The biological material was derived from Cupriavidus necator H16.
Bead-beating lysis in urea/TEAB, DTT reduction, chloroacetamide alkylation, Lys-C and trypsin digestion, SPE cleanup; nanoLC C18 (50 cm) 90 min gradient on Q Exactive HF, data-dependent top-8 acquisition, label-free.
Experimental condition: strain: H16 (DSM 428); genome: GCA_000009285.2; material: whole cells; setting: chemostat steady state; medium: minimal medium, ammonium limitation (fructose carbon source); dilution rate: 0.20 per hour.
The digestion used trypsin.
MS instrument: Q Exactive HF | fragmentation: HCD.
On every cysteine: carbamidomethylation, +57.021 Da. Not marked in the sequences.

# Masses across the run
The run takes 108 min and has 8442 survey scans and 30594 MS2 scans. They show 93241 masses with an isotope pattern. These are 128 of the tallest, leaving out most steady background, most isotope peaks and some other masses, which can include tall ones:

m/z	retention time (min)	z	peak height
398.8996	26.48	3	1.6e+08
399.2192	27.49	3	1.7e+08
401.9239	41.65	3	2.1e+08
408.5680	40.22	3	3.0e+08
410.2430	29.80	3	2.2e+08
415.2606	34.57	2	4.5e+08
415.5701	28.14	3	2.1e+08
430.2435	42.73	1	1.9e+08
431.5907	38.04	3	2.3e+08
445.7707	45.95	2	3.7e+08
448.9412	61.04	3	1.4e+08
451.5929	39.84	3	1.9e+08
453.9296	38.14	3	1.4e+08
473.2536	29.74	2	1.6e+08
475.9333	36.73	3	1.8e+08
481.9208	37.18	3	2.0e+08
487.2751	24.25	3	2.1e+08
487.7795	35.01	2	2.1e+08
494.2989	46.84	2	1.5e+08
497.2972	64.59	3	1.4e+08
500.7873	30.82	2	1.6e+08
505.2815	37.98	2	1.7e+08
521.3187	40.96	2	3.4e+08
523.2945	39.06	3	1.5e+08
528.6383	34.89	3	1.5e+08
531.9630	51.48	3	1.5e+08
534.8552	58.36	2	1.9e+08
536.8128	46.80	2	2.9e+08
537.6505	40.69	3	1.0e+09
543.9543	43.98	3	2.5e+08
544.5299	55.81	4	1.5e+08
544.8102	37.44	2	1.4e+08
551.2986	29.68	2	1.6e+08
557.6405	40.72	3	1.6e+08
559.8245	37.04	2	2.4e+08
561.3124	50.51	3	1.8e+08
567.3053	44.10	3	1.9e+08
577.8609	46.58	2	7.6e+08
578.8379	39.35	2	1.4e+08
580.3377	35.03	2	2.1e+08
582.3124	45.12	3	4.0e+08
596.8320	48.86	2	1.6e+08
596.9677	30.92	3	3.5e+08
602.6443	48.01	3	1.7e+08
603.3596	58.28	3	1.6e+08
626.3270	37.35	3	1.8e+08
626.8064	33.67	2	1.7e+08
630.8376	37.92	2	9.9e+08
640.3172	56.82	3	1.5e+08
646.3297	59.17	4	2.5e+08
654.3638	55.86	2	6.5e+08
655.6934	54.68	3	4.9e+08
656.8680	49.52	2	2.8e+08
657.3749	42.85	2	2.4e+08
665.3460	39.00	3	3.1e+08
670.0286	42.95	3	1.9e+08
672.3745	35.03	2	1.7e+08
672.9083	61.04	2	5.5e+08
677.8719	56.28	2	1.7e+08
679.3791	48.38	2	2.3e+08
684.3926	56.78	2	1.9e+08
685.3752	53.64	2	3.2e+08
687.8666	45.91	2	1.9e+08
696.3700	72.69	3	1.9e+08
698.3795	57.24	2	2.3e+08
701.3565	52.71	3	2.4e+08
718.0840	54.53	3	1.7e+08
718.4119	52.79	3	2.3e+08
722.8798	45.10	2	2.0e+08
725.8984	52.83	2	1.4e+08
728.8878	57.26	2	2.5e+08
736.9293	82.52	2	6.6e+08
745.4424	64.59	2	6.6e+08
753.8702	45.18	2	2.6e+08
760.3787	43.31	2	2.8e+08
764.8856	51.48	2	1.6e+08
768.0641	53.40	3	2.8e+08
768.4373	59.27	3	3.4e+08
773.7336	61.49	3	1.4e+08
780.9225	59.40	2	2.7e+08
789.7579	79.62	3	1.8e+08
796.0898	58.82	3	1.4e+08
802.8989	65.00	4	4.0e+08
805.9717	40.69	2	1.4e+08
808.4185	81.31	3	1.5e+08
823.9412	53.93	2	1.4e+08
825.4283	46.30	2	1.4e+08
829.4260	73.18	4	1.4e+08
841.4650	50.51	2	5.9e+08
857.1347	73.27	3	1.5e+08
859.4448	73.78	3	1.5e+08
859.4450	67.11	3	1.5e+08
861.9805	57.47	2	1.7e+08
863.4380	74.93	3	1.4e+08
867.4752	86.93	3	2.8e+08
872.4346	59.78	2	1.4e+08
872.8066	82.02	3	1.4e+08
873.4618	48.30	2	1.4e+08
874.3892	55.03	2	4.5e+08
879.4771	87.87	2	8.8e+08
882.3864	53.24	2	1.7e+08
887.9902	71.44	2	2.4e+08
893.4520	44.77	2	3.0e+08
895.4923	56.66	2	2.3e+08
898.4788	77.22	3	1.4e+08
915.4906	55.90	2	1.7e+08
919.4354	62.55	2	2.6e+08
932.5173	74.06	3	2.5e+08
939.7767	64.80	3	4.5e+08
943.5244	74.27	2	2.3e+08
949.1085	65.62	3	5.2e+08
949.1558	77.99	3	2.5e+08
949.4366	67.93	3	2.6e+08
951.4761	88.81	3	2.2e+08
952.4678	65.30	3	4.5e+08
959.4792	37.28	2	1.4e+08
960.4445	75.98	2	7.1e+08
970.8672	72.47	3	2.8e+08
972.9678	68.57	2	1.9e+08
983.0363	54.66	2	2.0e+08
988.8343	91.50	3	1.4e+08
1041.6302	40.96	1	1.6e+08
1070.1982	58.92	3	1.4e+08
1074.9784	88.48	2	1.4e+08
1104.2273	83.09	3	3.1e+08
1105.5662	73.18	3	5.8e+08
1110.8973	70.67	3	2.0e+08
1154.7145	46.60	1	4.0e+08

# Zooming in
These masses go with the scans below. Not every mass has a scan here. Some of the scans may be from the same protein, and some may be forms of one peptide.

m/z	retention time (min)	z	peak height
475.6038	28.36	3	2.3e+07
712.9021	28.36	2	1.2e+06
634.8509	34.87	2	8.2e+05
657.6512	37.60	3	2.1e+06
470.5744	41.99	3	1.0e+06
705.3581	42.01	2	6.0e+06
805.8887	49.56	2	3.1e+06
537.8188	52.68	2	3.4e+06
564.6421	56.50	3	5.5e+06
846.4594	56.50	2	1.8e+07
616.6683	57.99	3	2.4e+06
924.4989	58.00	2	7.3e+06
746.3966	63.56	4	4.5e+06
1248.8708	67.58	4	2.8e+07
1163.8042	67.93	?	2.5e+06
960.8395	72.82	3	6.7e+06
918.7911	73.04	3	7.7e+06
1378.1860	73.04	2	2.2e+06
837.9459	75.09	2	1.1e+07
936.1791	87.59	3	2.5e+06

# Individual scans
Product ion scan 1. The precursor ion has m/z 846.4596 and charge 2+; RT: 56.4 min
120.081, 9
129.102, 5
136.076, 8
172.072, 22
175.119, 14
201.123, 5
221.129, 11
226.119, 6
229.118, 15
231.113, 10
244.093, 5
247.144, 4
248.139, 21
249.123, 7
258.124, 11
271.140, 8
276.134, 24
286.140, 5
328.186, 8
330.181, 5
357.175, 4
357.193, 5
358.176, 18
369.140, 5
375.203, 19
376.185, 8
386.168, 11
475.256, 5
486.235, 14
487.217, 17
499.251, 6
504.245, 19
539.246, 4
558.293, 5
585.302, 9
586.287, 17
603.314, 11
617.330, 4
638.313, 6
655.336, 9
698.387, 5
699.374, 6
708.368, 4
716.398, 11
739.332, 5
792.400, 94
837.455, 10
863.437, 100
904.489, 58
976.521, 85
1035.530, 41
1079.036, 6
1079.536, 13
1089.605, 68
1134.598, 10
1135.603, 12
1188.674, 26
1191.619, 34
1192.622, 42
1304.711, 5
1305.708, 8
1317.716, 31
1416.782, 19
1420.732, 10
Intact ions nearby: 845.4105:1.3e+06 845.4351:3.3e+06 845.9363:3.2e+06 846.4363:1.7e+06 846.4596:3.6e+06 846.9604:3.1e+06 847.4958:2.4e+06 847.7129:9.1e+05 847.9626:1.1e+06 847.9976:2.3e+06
Potential peptides:
- QFVEVLIAPSFSAGAR (confidence 99%)
From: Bifunctional purine biosynthesis protein PurH (purH, Q0KEC0)
Ions assigned: 120.081 -> immonium F | 175.119 -> y1 | 201.123 -> int. VE-CO | 229.118 -> int. VE | 247.144 -> int. FV | 248.139 -> a2 | 258.124 -> b2-H2O | 276.134 -> b2 | 328.186 -> int. VEV | 357.193 -> b3-H2O | 358.176 -> b3-NH3 | 375.203 -> b3 | 376.185 -> int. FVE | 475.256 -> int. FVEV | 486.235 -> b4-H2O | 487.217 -> b4-NH3 | 504.245 -> b4 | 585.302 -> b5-H2O | 586.287 -> b5-NH3 | 603.314 -> b5 | 698.387 -> b6-H2O | 699.374 -> b6-NH3 | 716.398 -> b6 | 792.400 -> y8 | 837.455 -> parent-H2O²⁺ | 863.437 -> y9 | 976.521 -> y10 | 1089.605 -> y11 | 1188.674 -> y12 | 1317.716 -> y13 | 1416.782 -> y14
Apparently also in the isolation window: GNVDLGVMPVSAFVER, charge 2, m/z 845.43; its peaks: 172.072 -> b2 | 271.140 -> b3 | 386.168 -> b4 | 499.251 -> b5 | 708.368 -> y6 | 904.489 -> y8 | 1035.530 -> y9 | 1134.598 -> y10 | 1191.619 -> y11 | 1304.711 -> y12

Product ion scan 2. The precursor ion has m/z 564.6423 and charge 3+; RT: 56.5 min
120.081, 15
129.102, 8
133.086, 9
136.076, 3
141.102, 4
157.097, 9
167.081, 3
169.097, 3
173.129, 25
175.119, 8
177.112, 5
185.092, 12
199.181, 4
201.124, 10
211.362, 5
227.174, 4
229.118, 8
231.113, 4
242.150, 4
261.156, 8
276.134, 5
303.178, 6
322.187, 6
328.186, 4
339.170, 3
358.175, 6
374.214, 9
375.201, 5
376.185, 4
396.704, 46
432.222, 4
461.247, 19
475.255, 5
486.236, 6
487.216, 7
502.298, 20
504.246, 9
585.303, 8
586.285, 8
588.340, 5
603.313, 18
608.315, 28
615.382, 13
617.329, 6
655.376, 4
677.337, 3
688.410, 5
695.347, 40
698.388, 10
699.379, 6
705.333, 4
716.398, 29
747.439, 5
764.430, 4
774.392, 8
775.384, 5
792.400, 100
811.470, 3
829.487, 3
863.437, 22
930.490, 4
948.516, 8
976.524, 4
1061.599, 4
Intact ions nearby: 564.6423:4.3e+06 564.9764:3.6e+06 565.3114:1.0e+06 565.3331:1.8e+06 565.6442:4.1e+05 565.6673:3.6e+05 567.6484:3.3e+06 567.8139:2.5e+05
The same neutral mass as scan 1, in a different charge state and at about the same time. The peaks in common include scan 1's b3, b4, b5, b6, y1, y8, y9 and y10.
Potential peptides:
- QFVEVLIAPSFSAGAR (confidence 99%)
From: Bifunctional purine biosynthesis protein PurH (purH, Q0KEC0)
Ions assigned: 120.081 -> immonium F | 141.102 -> int. AP-CO | 157.097 -> int. PS-CO | 167.081 -> int. PS-H2O | 169.097 -> int. AP | 175.119 -> y1 | 185.092 -> int. PS | 199.181 -> int. LI-CO | 201.124 -> int. VE-CO | 227.174 -> int. LI | 229.118 -> int. VE | 276.134 -> b2 | 303.178 -> y3 | 328.186 -> int. VEV | 339.170 -> y7-H2O²⁺ | 358.175 -> b3-NH3 | 374.214 -> y4 | 375.201 -> b3 | 376.185 -> int. FVE | 396.704 -> y8²⁺ | 432.222 -> y9²⁺ | 461.247 -> y5 | 475.255 -> int. FVEV | 486.236 -> b4-H2O | 487.216 -> b4-NH3 | 504.246 -> b4 | 585.303 -> b5-H2O | 586.285 -> b5-NH3 | 603.313 -> b5 | 608.315 -> y6 | 677.337 -> y7-H2O | 695.347 -> y7 | 698.388 -> b6-H2O | 716.398 -> b6 | 774.392 -> y8-H2O | 792.400 -> y8 | 811.470 -> b7-H2O | 829.487 -> b7 | 863.437 -> y9 | 976.524 -> y10

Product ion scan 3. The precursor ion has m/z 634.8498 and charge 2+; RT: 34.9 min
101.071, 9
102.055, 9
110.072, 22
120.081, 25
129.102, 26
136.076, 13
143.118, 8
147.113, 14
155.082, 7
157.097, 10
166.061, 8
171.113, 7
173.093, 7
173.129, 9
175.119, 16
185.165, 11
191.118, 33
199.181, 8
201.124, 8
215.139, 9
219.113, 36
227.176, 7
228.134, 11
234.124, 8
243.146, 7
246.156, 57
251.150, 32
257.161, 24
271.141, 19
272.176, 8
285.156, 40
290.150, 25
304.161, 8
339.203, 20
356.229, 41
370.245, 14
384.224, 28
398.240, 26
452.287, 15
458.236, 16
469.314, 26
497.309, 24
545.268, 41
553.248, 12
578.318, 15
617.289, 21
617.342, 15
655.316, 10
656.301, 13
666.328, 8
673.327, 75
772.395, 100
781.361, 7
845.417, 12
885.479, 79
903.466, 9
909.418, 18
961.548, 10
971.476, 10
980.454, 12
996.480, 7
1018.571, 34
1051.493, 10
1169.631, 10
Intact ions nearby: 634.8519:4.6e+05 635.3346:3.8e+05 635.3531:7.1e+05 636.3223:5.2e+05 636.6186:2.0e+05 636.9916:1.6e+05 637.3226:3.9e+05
Potential peptides:
- VGGGLLVQSPDAR (confidence 99%)
From: Bifunctional purine biosynthesis protein PurH (purH, Q0KEC0)
Ions assigned: 101.071 -> immonium Q | 129.102 -> a2 | 143.118 -> int. GL-CO | 157.097 -> b2 | 171.113 -> int. GL | 175.119 -> y1 | 199.181 -> int. LL-CO | 227.176 -> int. LL | 228.134 -> int. VQ | 243.146 -> a4 | 246.156 -> y2 | 271.141 -> b4 | 285.156 -> int. GGGL | 356.229 -> a5 | 384.224 -> b5 | 458.236 -> y4 | 469.314 -> a6 | 497.309 -> b6 | 545.268 -> y5 | 655.316 -> y6-H2O | 656.301 -> y6-NH3 | 673.327 -> y6 | 772.395 -> y7 | 885.479 -> y8 | 1169.631 -> y12
Apparently also in the isolation window: AFAAGADIGMM[Oxidation]AK, charge 2, m/z 635.30; its peaks: 147.113 -> y1 | 219.113 -> b2 | 290.150 -> b3 | 553.248 -> y5 | 666.328 -> y6 | 781.361 -> y7 | 909.418 -> y9 | 980.454 -> y10 | 1051.493 -> y11

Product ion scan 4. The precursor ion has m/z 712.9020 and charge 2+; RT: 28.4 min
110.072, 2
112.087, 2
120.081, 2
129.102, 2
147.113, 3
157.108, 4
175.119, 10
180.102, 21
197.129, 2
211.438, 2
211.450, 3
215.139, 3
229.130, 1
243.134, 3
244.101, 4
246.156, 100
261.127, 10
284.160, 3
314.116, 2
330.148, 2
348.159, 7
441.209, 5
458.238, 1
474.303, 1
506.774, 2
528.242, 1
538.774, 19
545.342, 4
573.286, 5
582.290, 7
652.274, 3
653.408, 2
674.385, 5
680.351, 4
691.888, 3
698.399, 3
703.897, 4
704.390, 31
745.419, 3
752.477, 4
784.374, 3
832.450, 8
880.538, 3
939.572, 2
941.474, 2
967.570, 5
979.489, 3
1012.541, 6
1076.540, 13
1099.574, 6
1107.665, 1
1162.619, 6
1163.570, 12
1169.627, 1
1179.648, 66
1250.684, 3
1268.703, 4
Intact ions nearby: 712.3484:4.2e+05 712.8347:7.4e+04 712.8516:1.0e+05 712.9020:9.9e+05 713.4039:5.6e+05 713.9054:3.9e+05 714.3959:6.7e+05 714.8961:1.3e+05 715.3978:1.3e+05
Compared with scan 3, the neutral mass is about 156.10 Da heavier. The peaks in common include that scan's y1, y2, y4 and y12. Moved by the same mass: that scan's b6 to 653.408 (b7 here).
Potential peptides:
- RVGGGLLVQSPDAR (confidence 99%)
From: Bifunctional purine biosynthesis protein PurH (purH, Q0KEC0)
Ions assigned: 112.087 -> immonium R-NH3 | 157.108 -> y1-H2O | 175.119 -> y1 | 229.130 -> y2-NH3 | 246.156 -> y2 | 441.209 -> y4-NH3 | 458.238 -> y4 | 528.242 -> y5-NH3 | 653.408 -> b7 | 703.897 -> parent-H2O²⁺ | 704.390 -> parent-NH3²⁺ | 752.477 -> b8 | 880.538 -> b9 | 939.572 -> a10 | 967.570 -> b10 | 1162.619 -> b12-NH3 | 1169.627 -> y12 | 1179.648 -> b12 | 1250.684 -> b13 | 1268.703 -> y13
Apparently also in the isolation window: LM[Oxidation]SPM[Oxidation]SAEATVVR, charge 2, m/z 712.35; its peaks: 261.127 -> b2 | 348.159 -> b3 | 474.303 -> y4 | 545.342 -> y5 | 674.385 -> y6 | 745.419 -> y7 | 832.450 -> y8 | 979.489 -> y9 | 1076.540 -> y10 | 1163.570 -> y11

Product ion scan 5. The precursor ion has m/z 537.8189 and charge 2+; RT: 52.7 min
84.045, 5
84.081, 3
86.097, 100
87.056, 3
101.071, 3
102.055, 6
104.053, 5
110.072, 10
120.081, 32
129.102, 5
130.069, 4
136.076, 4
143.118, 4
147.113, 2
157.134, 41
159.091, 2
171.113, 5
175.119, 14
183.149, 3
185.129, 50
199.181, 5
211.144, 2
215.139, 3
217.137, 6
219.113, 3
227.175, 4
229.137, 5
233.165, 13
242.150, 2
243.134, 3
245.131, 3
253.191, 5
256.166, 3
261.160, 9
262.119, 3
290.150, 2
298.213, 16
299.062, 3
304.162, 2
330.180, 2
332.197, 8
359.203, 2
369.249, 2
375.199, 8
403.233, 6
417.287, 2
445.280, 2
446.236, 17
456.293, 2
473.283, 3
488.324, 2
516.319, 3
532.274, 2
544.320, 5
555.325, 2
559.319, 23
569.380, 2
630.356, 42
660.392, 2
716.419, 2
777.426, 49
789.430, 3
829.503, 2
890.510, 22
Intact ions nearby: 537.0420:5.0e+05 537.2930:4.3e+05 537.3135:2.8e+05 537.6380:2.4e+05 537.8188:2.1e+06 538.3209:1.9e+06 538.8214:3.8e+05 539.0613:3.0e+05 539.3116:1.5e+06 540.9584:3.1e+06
Potential peptides:
- ALLFALAAER (confidence 99%)
From: Uncharacterized protein (H16_B1154, Q0K229)
Ions assigned: 84.045 -> immonium E-H2O | 86.097 -> immonium L/I | 102.055 -> immonium E | 120.081 -> immonium F | 157.134 -> a2 | 175.119 -> y1 | 185.129 -> b2 | 199.181 -> int. LL-CO | 219.113 -> int. FA | 227.175 -> int. LL | 233.165 -> int. LF-CO | 256.166 -> int. ALA | 261.160 -> int. LF | 298.213 -> b3 | 304.162 -> y2 | 332.197 -> int. LFA | 375.199 -> y3 | 403.233 -> int. FALA | 417.287 -> a4 | 445.280 -> b4 | 446.236 -> y4 | 488.324 -> a5 | 516.319 -> b5 | 559.319 -> y5 | 630.356 -> y6 | 777.426 -> y7 | 890.510 -> y8

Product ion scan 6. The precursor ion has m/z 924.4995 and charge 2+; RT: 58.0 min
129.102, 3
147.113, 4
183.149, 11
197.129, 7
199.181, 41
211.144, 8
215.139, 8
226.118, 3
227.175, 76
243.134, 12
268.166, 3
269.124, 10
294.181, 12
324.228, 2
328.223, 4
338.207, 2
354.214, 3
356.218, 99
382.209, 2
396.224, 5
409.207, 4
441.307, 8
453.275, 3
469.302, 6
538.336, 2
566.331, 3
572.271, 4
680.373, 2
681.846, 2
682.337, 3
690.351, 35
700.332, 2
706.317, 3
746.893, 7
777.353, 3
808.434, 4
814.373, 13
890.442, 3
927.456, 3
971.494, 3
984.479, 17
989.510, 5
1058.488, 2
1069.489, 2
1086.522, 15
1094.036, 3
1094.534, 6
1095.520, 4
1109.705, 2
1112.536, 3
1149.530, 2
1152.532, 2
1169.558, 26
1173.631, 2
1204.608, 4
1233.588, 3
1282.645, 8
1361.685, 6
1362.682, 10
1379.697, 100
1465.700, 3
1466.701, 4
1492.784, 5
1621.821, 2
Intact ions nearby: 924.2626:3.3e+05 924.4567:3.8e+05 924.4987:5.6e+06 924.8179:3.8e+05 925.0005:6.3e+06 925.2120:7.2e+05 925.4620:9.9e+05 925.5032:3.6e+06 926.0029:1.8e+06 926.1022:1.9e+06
Potential peptides:
- LLEIPLGQGINQYDFK (confidence 99%)
From: Bifunctional purine biosynthesis protein PurH (purH, Q0KEC0)
Ions assigned: 129.102 -> y1-H2O | 147.113 -> y1 | 183.149 -> int. IP-CO | 199.181 -> a2 | 211.144 -> int. IP | 215.139 -> int. LE-CO | 227.175 -> b2 | 243.134 -> int. LE | 268.166 -> int. PLG | 294.181 -> y2 | 324.228 -> int. IPL | 328.223 -> a3 | 338.207 -> b3-H2O | 356.218 -> b3 | 396.224 -> int. PLGQ | 409.207 -> y3 | 441.307 -> a4 | 469.302 -> b4 | 566.331 -> int. PLGQGI | 572.271 -> y4 | 690.351 -> y12²⁺ | 700.332 -> y5 | 746.893 -> y13²⁺ | 814.373 -> y6 | 927.456 -> y7 | 984.479 -> y8 | 1094.534 -> y9-H2O | 1095.520 -> y9-NH3 | 1112.536 -> y9 | 1152.532 -> y10-NH3 | 1169.558 -> y10 | 1282.645 -> y11 | 1361.685 -> y12-H2O | 1379.697 -> y12 | 1492.784 -> y13 | 1621.821 -> y14

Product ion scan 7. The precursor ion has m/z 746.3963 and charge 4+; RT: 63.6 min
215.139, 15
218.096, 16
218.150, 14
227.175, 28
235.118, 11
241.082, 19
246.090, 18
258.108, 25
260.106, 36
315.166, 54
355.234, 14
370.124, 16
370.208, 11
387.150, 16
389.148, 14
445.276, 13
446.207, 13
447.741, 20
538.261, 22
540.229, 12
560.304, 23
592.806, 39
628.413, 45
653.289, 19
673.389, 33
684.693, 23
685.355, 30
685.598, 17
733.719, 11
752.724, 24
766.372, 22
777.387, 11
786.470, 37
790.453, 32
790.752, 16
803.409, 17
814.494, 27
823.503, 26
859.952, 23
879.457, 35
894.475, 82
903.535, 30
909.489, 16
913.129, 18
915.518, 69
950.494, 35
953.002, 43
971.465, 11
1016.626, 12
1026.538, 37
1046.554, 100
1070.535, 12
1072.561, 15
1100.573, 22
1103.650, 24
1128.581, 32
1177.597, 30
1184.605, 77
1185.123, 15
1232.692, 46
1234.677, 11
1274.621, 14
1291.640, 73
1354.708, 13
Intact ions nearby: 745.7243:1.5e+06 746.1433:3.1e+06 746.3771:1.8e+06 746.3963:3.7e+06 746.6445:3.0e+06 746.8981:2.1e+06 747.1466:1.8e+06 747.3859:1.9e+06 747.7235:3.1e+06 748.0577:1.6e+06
Potential peptides:
- LIQEELGFFSVINHGIPHALIDESFR via the M+1 peak (confidence 99%)
From: Putative dioxygenase, 2OG-Fe(II) oxygenase superfamily (H16_B1836, Q0K056)
Ions assigned: 227.175 -> b2 | 355.234 -> b3 | 387.150 -> int. QEE | 538.261 -> y4 | 592.806 -> y10²⁺ | 653.289 -> y5 | 684.693 -> y18³⁺ | 733.719 -> y19³⁺ | 752.724 -> y20³⁺ | 766.372 -> y6 | 803.409 -> y14²⁺ | 859.952 -> y15²⁺ | 879.457 -> y7 | 909.489 -> y16²⁺ | 950.494 -> y8 | 953.002 -> y17²⁺ | 1026.538 -> y18²⁺ | 1070.535 -> y9-NH3 | 1128.581 -> y20²⁺ | 1184.605 -> y10 | 1185.123 -> y21²⁺ | 1354.708 -> y12

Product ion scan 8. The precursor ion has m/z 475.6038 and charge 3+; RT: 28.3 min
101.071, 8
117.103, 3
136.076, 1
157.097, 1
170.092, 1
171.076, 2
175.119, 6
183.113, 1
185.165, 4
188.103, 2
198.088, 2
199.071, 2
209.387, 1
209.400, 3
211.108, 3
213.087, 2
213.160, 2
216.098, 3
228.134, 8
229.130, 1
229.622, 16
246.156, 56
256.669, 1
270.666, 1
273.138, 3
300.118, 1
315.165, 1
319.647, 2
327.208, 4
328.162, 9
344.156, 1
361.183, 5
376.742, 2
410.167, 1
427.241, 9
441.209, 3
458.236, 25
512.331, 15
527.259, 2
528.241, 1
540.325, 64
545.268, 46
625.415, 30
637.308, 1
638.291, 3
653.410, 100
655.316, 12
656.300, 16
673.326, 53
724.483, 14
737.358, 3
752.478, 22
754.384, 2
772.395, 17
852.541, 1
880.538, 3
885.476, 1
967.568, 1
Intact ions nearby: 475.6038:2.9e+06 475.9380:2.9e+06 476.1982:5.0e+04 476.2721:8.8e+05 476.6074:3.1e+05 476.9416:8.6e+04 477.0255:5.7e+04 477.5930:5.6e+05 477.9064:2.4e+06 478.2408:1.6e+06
Same neutral mass as scan 4, at another charge and at about the same time. The peaks in common include that scan's b7, b8, b9, b10, y1, y2 and y4.
Potential peptides:
- RVGGGLLVQSPDAR (confidence 99%)
From: Bifunctional purine biosynthesis protein PurH (purH, Q0KEC0)
Ions assigned: 101.071 -> immonium Q | 157.097 -> int. VG | 175.119 -> y1 | 185.165 -> int. LV-CO | 188.103 -> int. QS-CO | 198.088 -> int. QS-H2O | 213.087 -> int. PD | 213.160 -> int. LV | 216.098 -> int. QS | 228.134 -> int. VQ | 229.130 -> y2-NH3 | 229.622 -> y4²⁺ | 246.156 -> y2 | 270.666 -> b6²⁺ | 273.138 -> y5²⁺ | 300.118 -> int. SPD | 315.165 -> int. VQS | 327.208 -> b7²⁺ | 328.162 -> y6-H2O²⁺ | 344.156 -> y3-NH3 | 361.183 -> y3 | 376.742 -> b8²⁺ | 427.241 -> b5 | 441.209 -> y4-NH3 | 458.236 -> y4 | 512.331 -> a6 | 527.259 -> y5-H2O | 528.241 -> y5-NH3 | 540.325 -> b6 | 545.268 -> y5 | 625.415 -> a7 | 653.410 -> b7 | 655.316 -> y6-H2O | 656.300 -> y6-NH3 | 673.326 -> y6 | 724.483 -> a8 | 752.478 -> b8 | 754.384 -> y7-H2O | 772.395 -> y7 | 852.541 -> a9 | 880.538 -> b9 | 885.476 -> y8 | 967.568 -> b10

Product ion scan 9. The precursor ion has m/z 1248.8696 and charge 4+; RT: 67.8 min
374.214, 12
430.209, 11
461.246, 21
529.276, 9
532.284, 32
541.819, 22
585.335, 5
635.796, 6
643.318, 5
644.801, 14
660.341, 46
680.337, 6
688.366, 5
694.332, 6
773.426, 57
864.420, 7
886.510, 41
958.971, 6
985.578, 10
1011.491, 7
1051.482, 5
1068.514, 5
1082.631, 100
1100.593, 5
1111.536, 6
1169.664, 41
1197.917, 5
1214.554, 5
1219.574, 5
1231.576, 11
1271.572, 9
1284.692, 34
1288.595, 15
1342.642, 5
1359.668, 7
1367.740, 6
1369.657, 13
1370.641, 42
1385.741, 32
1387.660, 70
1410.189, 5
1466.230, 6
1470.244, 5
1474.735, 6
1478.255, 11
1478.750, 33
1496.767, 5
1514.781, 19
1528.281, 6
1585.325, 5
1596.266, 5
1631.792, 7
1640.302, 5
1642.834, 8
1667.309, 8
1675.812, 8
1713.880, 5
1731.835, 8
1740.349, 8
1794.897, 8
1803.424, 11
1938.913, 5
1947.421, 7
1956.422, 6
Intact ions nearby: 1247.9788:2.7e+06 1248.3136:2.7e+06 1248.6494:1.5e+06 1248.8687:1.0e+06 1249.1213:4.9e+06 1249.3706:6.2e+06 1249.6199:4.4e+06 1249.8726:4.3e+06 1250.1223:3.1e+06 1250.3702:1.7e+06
Potential peptides: none found

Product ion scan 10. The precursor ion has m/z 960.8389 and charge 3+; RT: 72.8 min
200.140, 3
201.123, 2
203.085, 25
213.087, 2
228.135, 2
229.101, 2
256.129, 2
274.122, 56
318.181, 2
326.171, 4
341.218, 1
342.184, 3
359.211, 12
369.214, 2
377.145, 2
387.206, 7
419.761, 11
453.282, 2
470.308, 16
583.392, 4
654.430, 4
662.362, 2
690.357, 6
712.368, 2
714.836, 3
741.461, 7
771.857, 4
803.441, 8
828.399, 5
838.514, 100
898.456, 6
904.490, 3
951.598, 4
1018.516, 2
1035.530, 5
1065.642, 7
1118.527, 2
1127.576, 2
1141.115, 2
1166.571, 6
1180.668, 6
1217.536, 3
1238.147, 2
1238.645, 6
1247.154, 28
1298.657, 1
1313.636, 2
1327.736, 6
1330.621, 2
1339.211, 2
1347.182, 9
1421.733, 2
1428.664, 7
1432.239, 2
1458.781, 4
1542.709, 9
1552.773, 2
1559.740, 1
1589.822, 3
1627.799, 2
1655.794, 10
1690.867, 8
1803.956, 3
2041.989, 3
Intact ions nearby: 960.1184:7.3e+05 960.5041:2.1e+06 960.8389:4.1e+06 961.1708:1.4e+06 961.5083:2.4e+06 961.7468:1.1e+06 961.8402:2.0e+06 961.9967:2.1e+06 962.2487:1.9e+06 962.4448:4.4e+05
Potential peptides:
- AMAIPDLLGGHITMMFDNLPSALPVVR via the M+1 peak (confidence 99%)
From: Probable extra-cytoplasmic solute receptor (H16_B1973, Q0JZR9)
Ions assigned: 200.140 -> int. NL-CO | 203.085 -> b2 | 213.087 -> int. PD | 228.135 -> int. NL | 256.129 -> int. PSA | 274.122 -> b3 | 326.171 -> int. IPD | 341.218 -> int. LLGG | 359.211 -> a4 | 369.214 -> int. LPSA | 377.145 -> int. FDN | 387.206 -> b4 | 419.761 -> y8²⁺ | 453.282 -> y4-NH3 | 470.308 -> y4 | 583.392 -> y5 | 654.430 -> y6 | 712.368 -> b7 | 741.461 -> y7 | 838.514 -> y8 | 951.598 -> y9 | 1065.642 -> y10 | 1141.115 -> y21²⁺ | 1180.668 -> y11 | 1238.147 -> y23-H2O²⁺ | 1238.645 -> y23-NH3²⁺ | 1247.154 -> y23²⁺ | 1327.736 -> y12 | 1339.211 -> y25²⁺ | 1421.733 -> b14 | 1458.781 -> y13 | 1552.773 -> b15 | 1589.822 -> y14 | 1690.867 -> y15 | 1803.956 -> y16 | 2041.989 -> b19

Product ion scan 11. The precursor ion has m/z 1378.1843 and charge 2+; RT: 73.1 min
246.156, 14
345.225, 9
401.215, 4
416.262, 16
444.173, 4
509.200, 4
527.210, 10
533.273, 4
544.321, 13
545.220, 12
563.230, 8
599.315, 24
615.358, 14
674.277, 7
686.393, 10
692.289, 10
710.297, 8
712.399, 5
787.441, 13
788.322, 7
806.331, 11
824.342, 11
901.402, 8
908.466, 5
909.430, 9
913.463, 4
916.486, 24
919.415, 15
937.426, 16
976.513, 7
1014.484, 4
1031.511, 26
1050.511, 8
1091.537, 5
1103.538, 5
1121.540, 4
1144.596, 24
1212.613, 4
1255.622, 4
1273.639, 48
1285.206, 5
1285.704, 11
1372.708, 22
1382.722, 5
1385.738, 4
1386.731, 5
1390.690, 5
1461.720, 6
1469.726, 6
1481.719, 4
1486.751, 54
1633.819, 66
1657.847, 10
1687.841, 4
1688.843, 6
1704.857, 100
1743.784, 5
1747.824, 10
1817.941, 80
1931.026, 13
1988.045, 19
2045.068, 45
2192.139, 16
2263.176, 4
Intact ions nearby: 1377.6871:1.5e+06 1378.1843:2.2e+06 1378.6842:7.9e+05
Potential peptides:
- TDSTSAFGGIIAFNVELDETAAQAVAR via the M+1 peak (confidence 99%)
From: Bifunctional purine biosynthesis protein PurH (purH, Q0KEC0)
Ions assigned: 246.156 -> y2 | 345.225 -> y3 | 416.262 -> y4 | 544.321 -> y5 | 545.220 -> b6-H2O | 563.230 -> b6 | 615.358 -> y6 | 686.393 -> y7 | 692.289 -> b7-H2O | 710.297 -> b7 | 787.441 -> y8 | 806.331 -> b9-H2O | 824.342 -> b9 | 909.430 -> a10 | 916.486 -> y9 | 919.415 -> b10-H2O | 937.426 -> b10 | 1014.484 -> y10-NH3 | 1031.511 -> y10 | 1050.511 -> b11 | 1103.538 -> b12-H2O | 1121.540 -> b12 | 1144.596 -> y11 | 1255.622 -> y12-H2O | 1273.639 -> y12 | 1372.708 -> y13 | 1469.726 -> y14-NH3 | 1481.719 -> b15 | 1486.751 -> y14 | 1633.819 -> y15 | 1687.841 -> y16-NH3 | 1688.843 -> y16-NH3 isotope | 1704.857 -> y16 | 1817.941 -> y17 | 1931.026 -> y18 | 1988.045 -> y19 | 2045.068 -> y20 | 2192.139 -> y21 | 2263.176 -> y22

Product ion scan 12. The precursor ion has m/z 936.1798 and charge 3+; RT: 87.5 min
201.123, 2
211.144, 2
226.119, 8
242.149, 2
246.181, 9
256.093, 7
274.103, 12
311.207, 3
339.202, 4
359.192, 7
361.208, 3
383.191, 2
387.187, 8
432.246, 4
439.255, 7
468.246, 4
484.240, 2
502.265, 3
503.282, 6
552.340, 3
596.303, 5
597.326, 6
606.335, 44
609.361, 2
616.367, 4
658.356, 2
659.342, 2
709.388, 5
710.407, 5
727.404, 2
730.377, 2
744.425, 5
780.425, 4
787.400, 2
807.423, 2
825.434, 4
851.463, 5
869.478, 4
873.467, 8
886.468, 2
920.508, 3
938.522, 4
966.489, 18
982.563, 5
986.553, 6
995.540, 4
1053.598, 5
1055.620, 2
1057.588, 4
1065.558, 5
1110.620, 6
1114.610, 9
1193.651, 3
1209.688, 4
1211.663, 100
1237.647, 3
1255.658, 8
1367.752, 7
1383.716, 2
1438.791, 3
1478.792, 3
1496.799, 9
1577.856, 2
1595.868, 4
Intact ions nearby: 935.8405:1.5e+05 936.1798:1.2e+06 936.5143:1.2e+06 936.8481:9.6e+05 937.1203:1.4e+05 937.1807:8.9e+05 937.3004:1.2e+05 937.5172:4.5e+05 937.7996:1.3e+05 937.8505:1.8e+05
Potential peptides:
- GTDLPILDLGPYLAGVPGALEQLAADVK (confidence 99%)
From: Putative dioxygenase, 2OG-Fe(II) oxygenase superfamily (H16_B1836, Q0K056)
Ions assigned: 211.144 -> int. LP | 226.119 -> int. PGA | 242.149 -> int. QL | 246.181 -> y2 | 256.093 -> b3-H2O | 274.103 -> b3 | 339.202 -> int. PGAL | 359.192 -> a4 | 361.208 -> y3 | 383.191 -> int. DLGP | 387.187 -> b4 | 432.246 -> y4 | 439.255 -> int. DLPI | 468.246 -> int. PGALE | 484.240 -> b5 | 502.265 -> int. PYLAG | 503.282 -> y5 | 552.340 -> int. PILDL | 596.303 -> int. PGALEQ | 597.326 -> b6 | 606.335 -> y12²⁺ | 609.361 -> int. PILDLG | 616.367 -> y6 | 710.407 -> b7 | 727.404 -> y7-NH3 | 744.425 -> y7 | 807.423 -> b8-H2O | 825.434 -> b8 | 873.467 -> y8 | 920.508 -> b9-H2O | 938.522 -> b9 | 986.553 -> y9 | 995.540 -> b10 | 1057.588 -> y10 | 1114.610 -> y11 | 1193.651 -> y12-H2O | 1211.663 -> y12 | 1237.647 -> b12-H2O | 1255.658 -> b12 | 1367.752 -> y14 | 1438.791 -> y15 | 1478.792 -> b15-H2O | 1496.799 -> b15 | 1577.856 -> b16-H2O | 1595.868 -> b16

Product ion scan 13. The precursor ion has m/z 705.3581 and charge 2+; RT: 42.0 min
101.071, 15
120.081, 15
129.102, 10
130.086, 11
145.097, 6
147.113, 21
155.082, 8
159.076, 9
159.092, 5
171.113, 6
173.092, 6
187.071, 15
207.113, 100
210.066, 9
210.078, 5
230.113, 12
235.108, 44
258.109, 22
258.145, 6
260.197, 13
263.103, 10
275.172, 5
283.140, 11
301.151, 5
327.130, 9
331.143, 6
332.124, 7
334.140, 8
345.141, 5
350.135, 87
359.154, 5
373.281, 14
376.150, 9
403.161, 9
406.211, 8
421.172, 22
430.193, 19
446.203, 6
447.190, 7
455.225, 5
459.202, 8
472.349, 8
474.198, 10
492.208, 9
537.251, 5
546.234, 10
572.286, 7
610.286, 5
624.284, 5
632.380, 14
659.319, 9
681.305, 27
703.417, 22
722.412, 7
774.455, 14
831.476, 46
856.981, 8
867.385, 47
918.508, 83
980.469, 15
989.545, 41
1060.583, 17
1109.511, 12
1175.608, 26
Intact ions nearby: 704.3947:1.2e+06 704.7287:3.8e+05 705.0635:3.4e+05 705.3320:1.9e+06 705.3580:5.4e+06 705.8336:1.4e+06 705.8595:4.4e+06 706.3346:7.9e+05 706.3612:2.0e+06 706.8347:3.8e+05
Potential peptides:
- SFDAASGAACVIIK (confidence 99%)
From: Bifunctional purine biosynthesis protein PurH (purH, Q0KEC0)
Ions assigned: 120.081 -> immonium F | 129.102 -> y1-H2O | 130.086 -> y1-NH3 | 147.113 -> y1 | 159.076 -> int. AS | 187.071 -> int. DA | 207.113 -> a2 | 230.113 -> int. AAS | 235.108 -> b2 | 258.109 -> int. DAA | 260.197 -> y2 | 263.103 -> int. FD | 331.143 -> int. ACV | 332.124 -> b3-H2O | 334.140 -> int. FDA | 345.141 -> int. DAAS | 350.135 -> b3 | 373.281 -> y3 | 403.161 -> b4-H2O | 421.172 -> b4 | 472.349 -> y4 | 474.198 -> b5-H2O | 492.208 -> b5 | 632.380 -> y5 | 703.417 -> y6 | 774.455 -> y7 | 831.476 -> y8 | 918.508 -> y9 | 989.545 -> y10 | 1060.583 -> y11 | 1175.608 -> y12
Apparently also in the isolation window: ATQEIWGSMMQK, charge 2, m/z 705.33; its peaks: 173.092 -> b2 | 275.172 -> y2 | 301.151 -> b3 | 406.211 -> y3 | 430.193 -> b4 | 537.251 -> y4 | 624.284 -> y5 | 681.305 -> y6 | 867.385 -> y7 | 980.469 -> y8 | 1109.511 -> y9

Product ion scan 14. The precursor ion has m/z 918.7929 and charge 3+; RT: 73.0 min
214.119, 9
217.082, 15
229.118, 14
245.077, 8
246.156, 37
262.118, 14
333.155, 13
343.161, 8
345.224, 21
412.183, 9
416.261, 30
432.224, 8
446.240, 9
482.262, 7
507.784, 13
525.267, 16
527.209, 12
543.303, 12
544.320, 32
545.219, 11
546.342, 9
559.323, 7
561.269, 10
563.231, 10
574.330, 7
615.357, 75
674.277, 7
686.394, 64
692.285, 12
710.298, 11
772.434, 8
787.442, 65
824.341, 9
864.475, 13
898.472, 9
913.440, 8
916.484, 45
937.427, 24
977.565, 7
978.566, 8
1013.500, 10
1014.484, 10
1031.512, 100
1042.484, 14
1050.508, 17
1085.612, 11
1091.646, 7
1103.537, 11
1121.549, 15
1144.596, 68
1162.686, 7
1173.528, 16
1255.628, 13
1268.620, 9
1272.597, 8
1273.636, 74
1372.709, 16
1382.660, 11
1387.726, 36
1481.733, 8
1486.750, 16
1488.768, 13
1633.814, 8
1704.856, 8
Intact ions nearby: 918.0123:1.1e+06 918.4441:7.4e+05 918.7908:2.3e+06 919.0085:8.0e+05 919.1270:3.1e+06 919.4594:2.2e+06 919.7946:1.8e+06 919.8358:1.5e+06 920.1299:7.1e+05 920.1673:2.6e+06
Potential peptides:
- TDSTSAFGGIIAFNVELDETAAQAVAR (confidence 99%)
From: Bifunctional purine biosynthesis protein PurH (purH, Q0KEC0)
Ions assigned: 214.119 -> int. NV | 217.082 -> b2 | 229.118 -> int. VE | 245.077 -> int. DE | 246.156 -> y2 | 262.118 -> int. FN | 333.155 -> int. AFN | 343.161 -> int. NVE | 345.224 -> y3 | 416.261 -> y4 | 432.224 -> int. AFNV | 446.240 -> int. IAFN | 544.320 -> y5 | 545.219 -> b6-H2O | 563.231 -> b6 | 615.357 -> y6 | 686.394 -> y7 | 692.285 -> b7-H2O | 710.298 -> b7 | 787.442 -> y8 | 824.341 -> b9 | 898.472 -> y9-H2O | 916.484 -> y9 | 937.427 -> b10 | 1013.500 -> y10-H2O | 1014.484 -> y10-NH3 | 1031.512 -> y10 | 1050.508 -> b11 | 1103.537 -> b12-H2O | 1121.549 -> b12 | 1144.596 -> y11 | 1255.628 -> y12-H2O | 1268.620 -> b13 | 1273.636 -> y12 | 1372.709 -> y13 | 1382.660 -> b14 | 1481.733 -> b15 | 1486.750 -> y14 | 1633.814 -> y15 | 1704.856 -> y16

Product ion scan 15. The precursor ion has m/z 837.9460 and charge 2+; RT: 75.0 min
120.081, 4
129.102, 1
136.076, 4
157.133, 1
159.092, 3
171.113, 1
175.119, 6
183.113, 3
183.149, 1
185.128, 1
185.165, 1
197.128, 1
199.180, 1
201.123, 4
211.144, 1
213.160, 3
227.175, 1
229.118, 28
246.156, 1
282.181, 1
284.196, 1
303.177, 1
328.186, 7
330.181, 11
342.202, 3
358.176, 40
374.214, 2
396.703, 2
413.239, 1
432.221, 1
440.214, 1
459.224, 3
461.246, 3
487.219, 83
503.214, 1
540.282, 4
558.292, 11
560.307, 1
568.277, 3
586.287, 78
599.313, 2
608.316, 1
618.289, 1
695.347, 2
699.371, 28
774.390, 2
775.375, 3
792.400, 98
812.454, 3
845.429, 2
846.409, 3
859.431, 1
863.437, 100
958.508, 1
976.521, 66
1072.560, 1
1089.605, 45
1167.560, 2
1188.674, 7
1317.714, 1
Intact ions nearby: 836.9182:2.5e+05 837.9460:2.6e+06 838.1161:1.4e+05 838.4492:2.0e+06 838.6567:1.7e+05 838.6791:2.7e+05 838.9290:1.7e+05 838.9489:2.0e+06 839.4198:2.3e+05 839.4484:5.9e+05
Against scan 1, this peptide measures about 17.03 Da lighter. The peaks in common include that scan's y1, y8, y9, y10, y11, y12 and y13. Shifted by that mass: that scan's b3 to 358.176, b4 to 487.219, b5 to 586.287, b6 to 699.371.
Potential peptides:
- [Gln->pyro-Glu]-QFVEVLIAPSFSAGAR (confidence 99%)
From: Bifunctional purine biosynthesis protein PurH (purH, Q0KEC0)
Ions assigned: 120.081 -> immonium F | 157.133 -> int. IA-CO | 175.119 -> y1 | 185.128 -> int. IA | 185.165 -> int. VL-CO | 199.180 -> int. LI-CO | 201.123 -> int. VE-CO | 213.160 -> int. VL | 227.175 -> int. LI | 229.118 -> int. VE | 246.156 -> y2 | 282.181 -> int. IAP | 303.177 -> y3 | 328.186 -> int. VEV | 330.181 -> a3 | 342.202 -> int. EVL | 358.176 -> b3 | 374.214 -> y4 | 396.703 -> y8²⁺ | 432.221 -> y9²⁺ | 459.224 -> a4 | 461.246 -> y5 | 487.219 -> b4 | 558.292 -> a5 | 568.277 -> b5-H2O | 586.287 -> b5 | 608.316 -> y6 | 695.347 -> y7 | 699.371 -> b6 | 774.390 -> y8-H2O | 775.375 -> y8-NH3 | 792.400 -> y8 | 812.454 -> b7 | 845.429 -> y9-H2O | 846.409 -> y9-NH3 | 863.437 -> y9 | 958.508 -> y10-H2O | 976.521 -> y10 | 1089.605 -> y11 | 1188.674 -> y12 | 1317.714 -> y13

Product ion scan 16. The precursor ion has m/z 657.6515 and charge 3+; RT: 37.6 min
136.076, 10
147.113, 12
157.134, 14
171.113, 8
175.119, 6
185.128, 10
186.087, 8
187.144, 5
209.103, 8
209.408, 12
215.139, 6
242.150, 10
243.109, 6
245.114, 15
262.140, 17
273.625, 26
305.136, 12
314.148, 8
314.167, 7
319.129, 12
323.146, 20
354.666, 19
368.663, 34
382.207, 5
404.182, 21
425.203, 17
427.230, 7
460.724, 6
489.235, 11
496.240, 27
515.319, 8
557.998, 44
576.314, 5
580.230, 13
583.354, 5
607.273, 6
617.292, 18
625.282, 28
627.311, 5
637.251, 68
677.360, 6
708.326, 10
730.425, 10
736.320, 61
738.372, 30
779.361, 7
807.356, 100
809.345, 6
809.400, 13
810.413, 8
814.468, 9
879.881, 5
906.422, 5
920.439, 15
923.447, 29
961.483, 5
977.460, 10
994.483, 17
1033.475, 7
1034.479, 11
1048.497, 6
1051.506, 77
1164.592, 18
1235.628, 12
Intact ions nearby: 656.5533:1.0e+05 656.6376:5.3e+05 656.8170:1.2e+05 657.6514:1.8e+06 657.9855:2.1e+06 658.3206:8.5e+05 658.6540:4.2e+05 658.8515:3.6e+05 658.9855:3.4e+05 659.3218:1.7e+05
Potential peptides:
- HANPCGVALGANALEAYDK (confidence 99%)
From: Bifunctional purine biosynthesis protein PurH (purH, Q0KEC0)
Ions assigned: 136.076 -> immonium Y | 147.113 -> y1 | 157.134 -> int. AL-CO | 171.113 -> int. VA | 185.128 -> int. AL | 186.087 -> int. AN | 209.103 -> b2 | 242.150 -> int. ALG | 243.109 -> int. GAN | 245.114 -> y2-NH3 | 262.140 -> y2 | 305.136 -> b3-H2O | 314.148 -> int. GANA | 319.129 -> b6²⁺ | 323.146 -> b3 | 368.663 -> b7²⁺ | 404.182 -> b8²⁺ | 425.203 -> y3 | 460.724 -> b9²⁺ | 489.235 -> b10²⁺ | 496.240 -> y4 | 580.230 -> b5 | 607.273 -> y5-H2O | 617.292 -> b13²⁺ | 625.282 -> y5 | 637.251 -> b6 | 708.326 -> a7 | 736.320 -> b7 | 738.372 -> y6 | 779.361 -> a8 | 807.356 -> b8 | 809.400 -> y7 | 906.422 -> y8-NH3 | 920.439 -> b9 | 923.447 -> y8 | 977.460 -> b10 | 994.483 -> y9 | 1034.479 -> y10-NH3 | 1048.497 -> b11 | 1051.506 -> y10 | 1164.592 -> y11 | 1235.628 -> y12

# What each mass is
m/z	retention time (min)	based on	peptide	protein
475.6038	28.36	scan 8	RVGGGLLVQSPDAR	purH
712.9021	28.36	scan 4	RVGGGLLVQSPDAR	purH
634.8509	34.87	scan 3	VGGGLLVQSPDAR	purH
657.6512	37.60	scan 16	HANPCGVALGANALEAYDK	purH
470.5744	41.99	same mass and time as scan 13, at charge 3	SFDAASGAACVIIK	purH
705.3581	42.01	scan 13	SFDAASGAACVIIK	purH
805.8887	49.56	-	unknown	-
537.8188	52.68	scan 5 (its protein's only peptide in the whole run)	ALLFALAAER	Uncharacterized protein (Q0K229) (rests on one peptide)
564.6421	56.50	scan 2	QFVEVLIAPSFSAGAR	purH
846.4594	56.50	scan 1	QFVEVLIAPSFSAGAR	purH
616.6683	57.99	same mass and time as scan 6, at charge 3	LLEIPLGQGINQYDFK	purH
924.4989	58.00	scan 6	LLEIPLGQGINQYDFK	purH
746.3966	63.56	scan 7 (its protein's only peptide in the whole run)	LIQEELGFFSVINHGIPHALIDESFR via the M+1 peak	Putative dioxygenase, 2OG-Fe(II) oxygenase superfamily (Q0K056) (rests on one peptide)
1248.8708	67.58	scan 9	unknown	-
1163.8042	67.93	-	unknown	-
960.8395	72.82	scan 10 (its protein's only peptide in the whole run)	AMAIPDLLGGHITMMFDNLPSALPVVR via the M+1 peak	Probable extra-cytoplasmic solute receptor (Q0JZR9) (rests on one peptide)
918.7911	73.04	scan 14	TDSTSAFGGIIAFNVELDETAAQAVAR	purH
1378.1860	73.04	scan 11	TDSTSAFGGIIAFNVELDETAAQAVAR via the M+1 peak	purH
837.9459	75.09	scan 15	[Gln->pyro-Glu]-QFVEVLIAPSFSAGAR	purH
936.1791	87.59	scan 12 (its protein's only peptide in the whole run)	GTDLPILDLGPYLAGVPGALEQLAADVK	Putative dioxygenase, 2OG-Fe(II) oxygenase superfamily (Q0K056) (rests on one peptide)

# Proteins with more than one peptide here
- Scans 1, 2, 3, 4, 6, 8, 11, 13, 14, 15 and 16: 7 peptides of Bifunctional purine biosynthesis protein PurH (purH, Q0KEC0). These scans cover residues 271-303, 307-349 and 360-389 of its 524 residues.
- Scans 7 and 12: 2 peptides of Putative dioxygenase, 2OG-Fe(II) oxygenase superfamily (H16_B1836, Q0K056). These scans cover residues 28-81 of its 366 residues.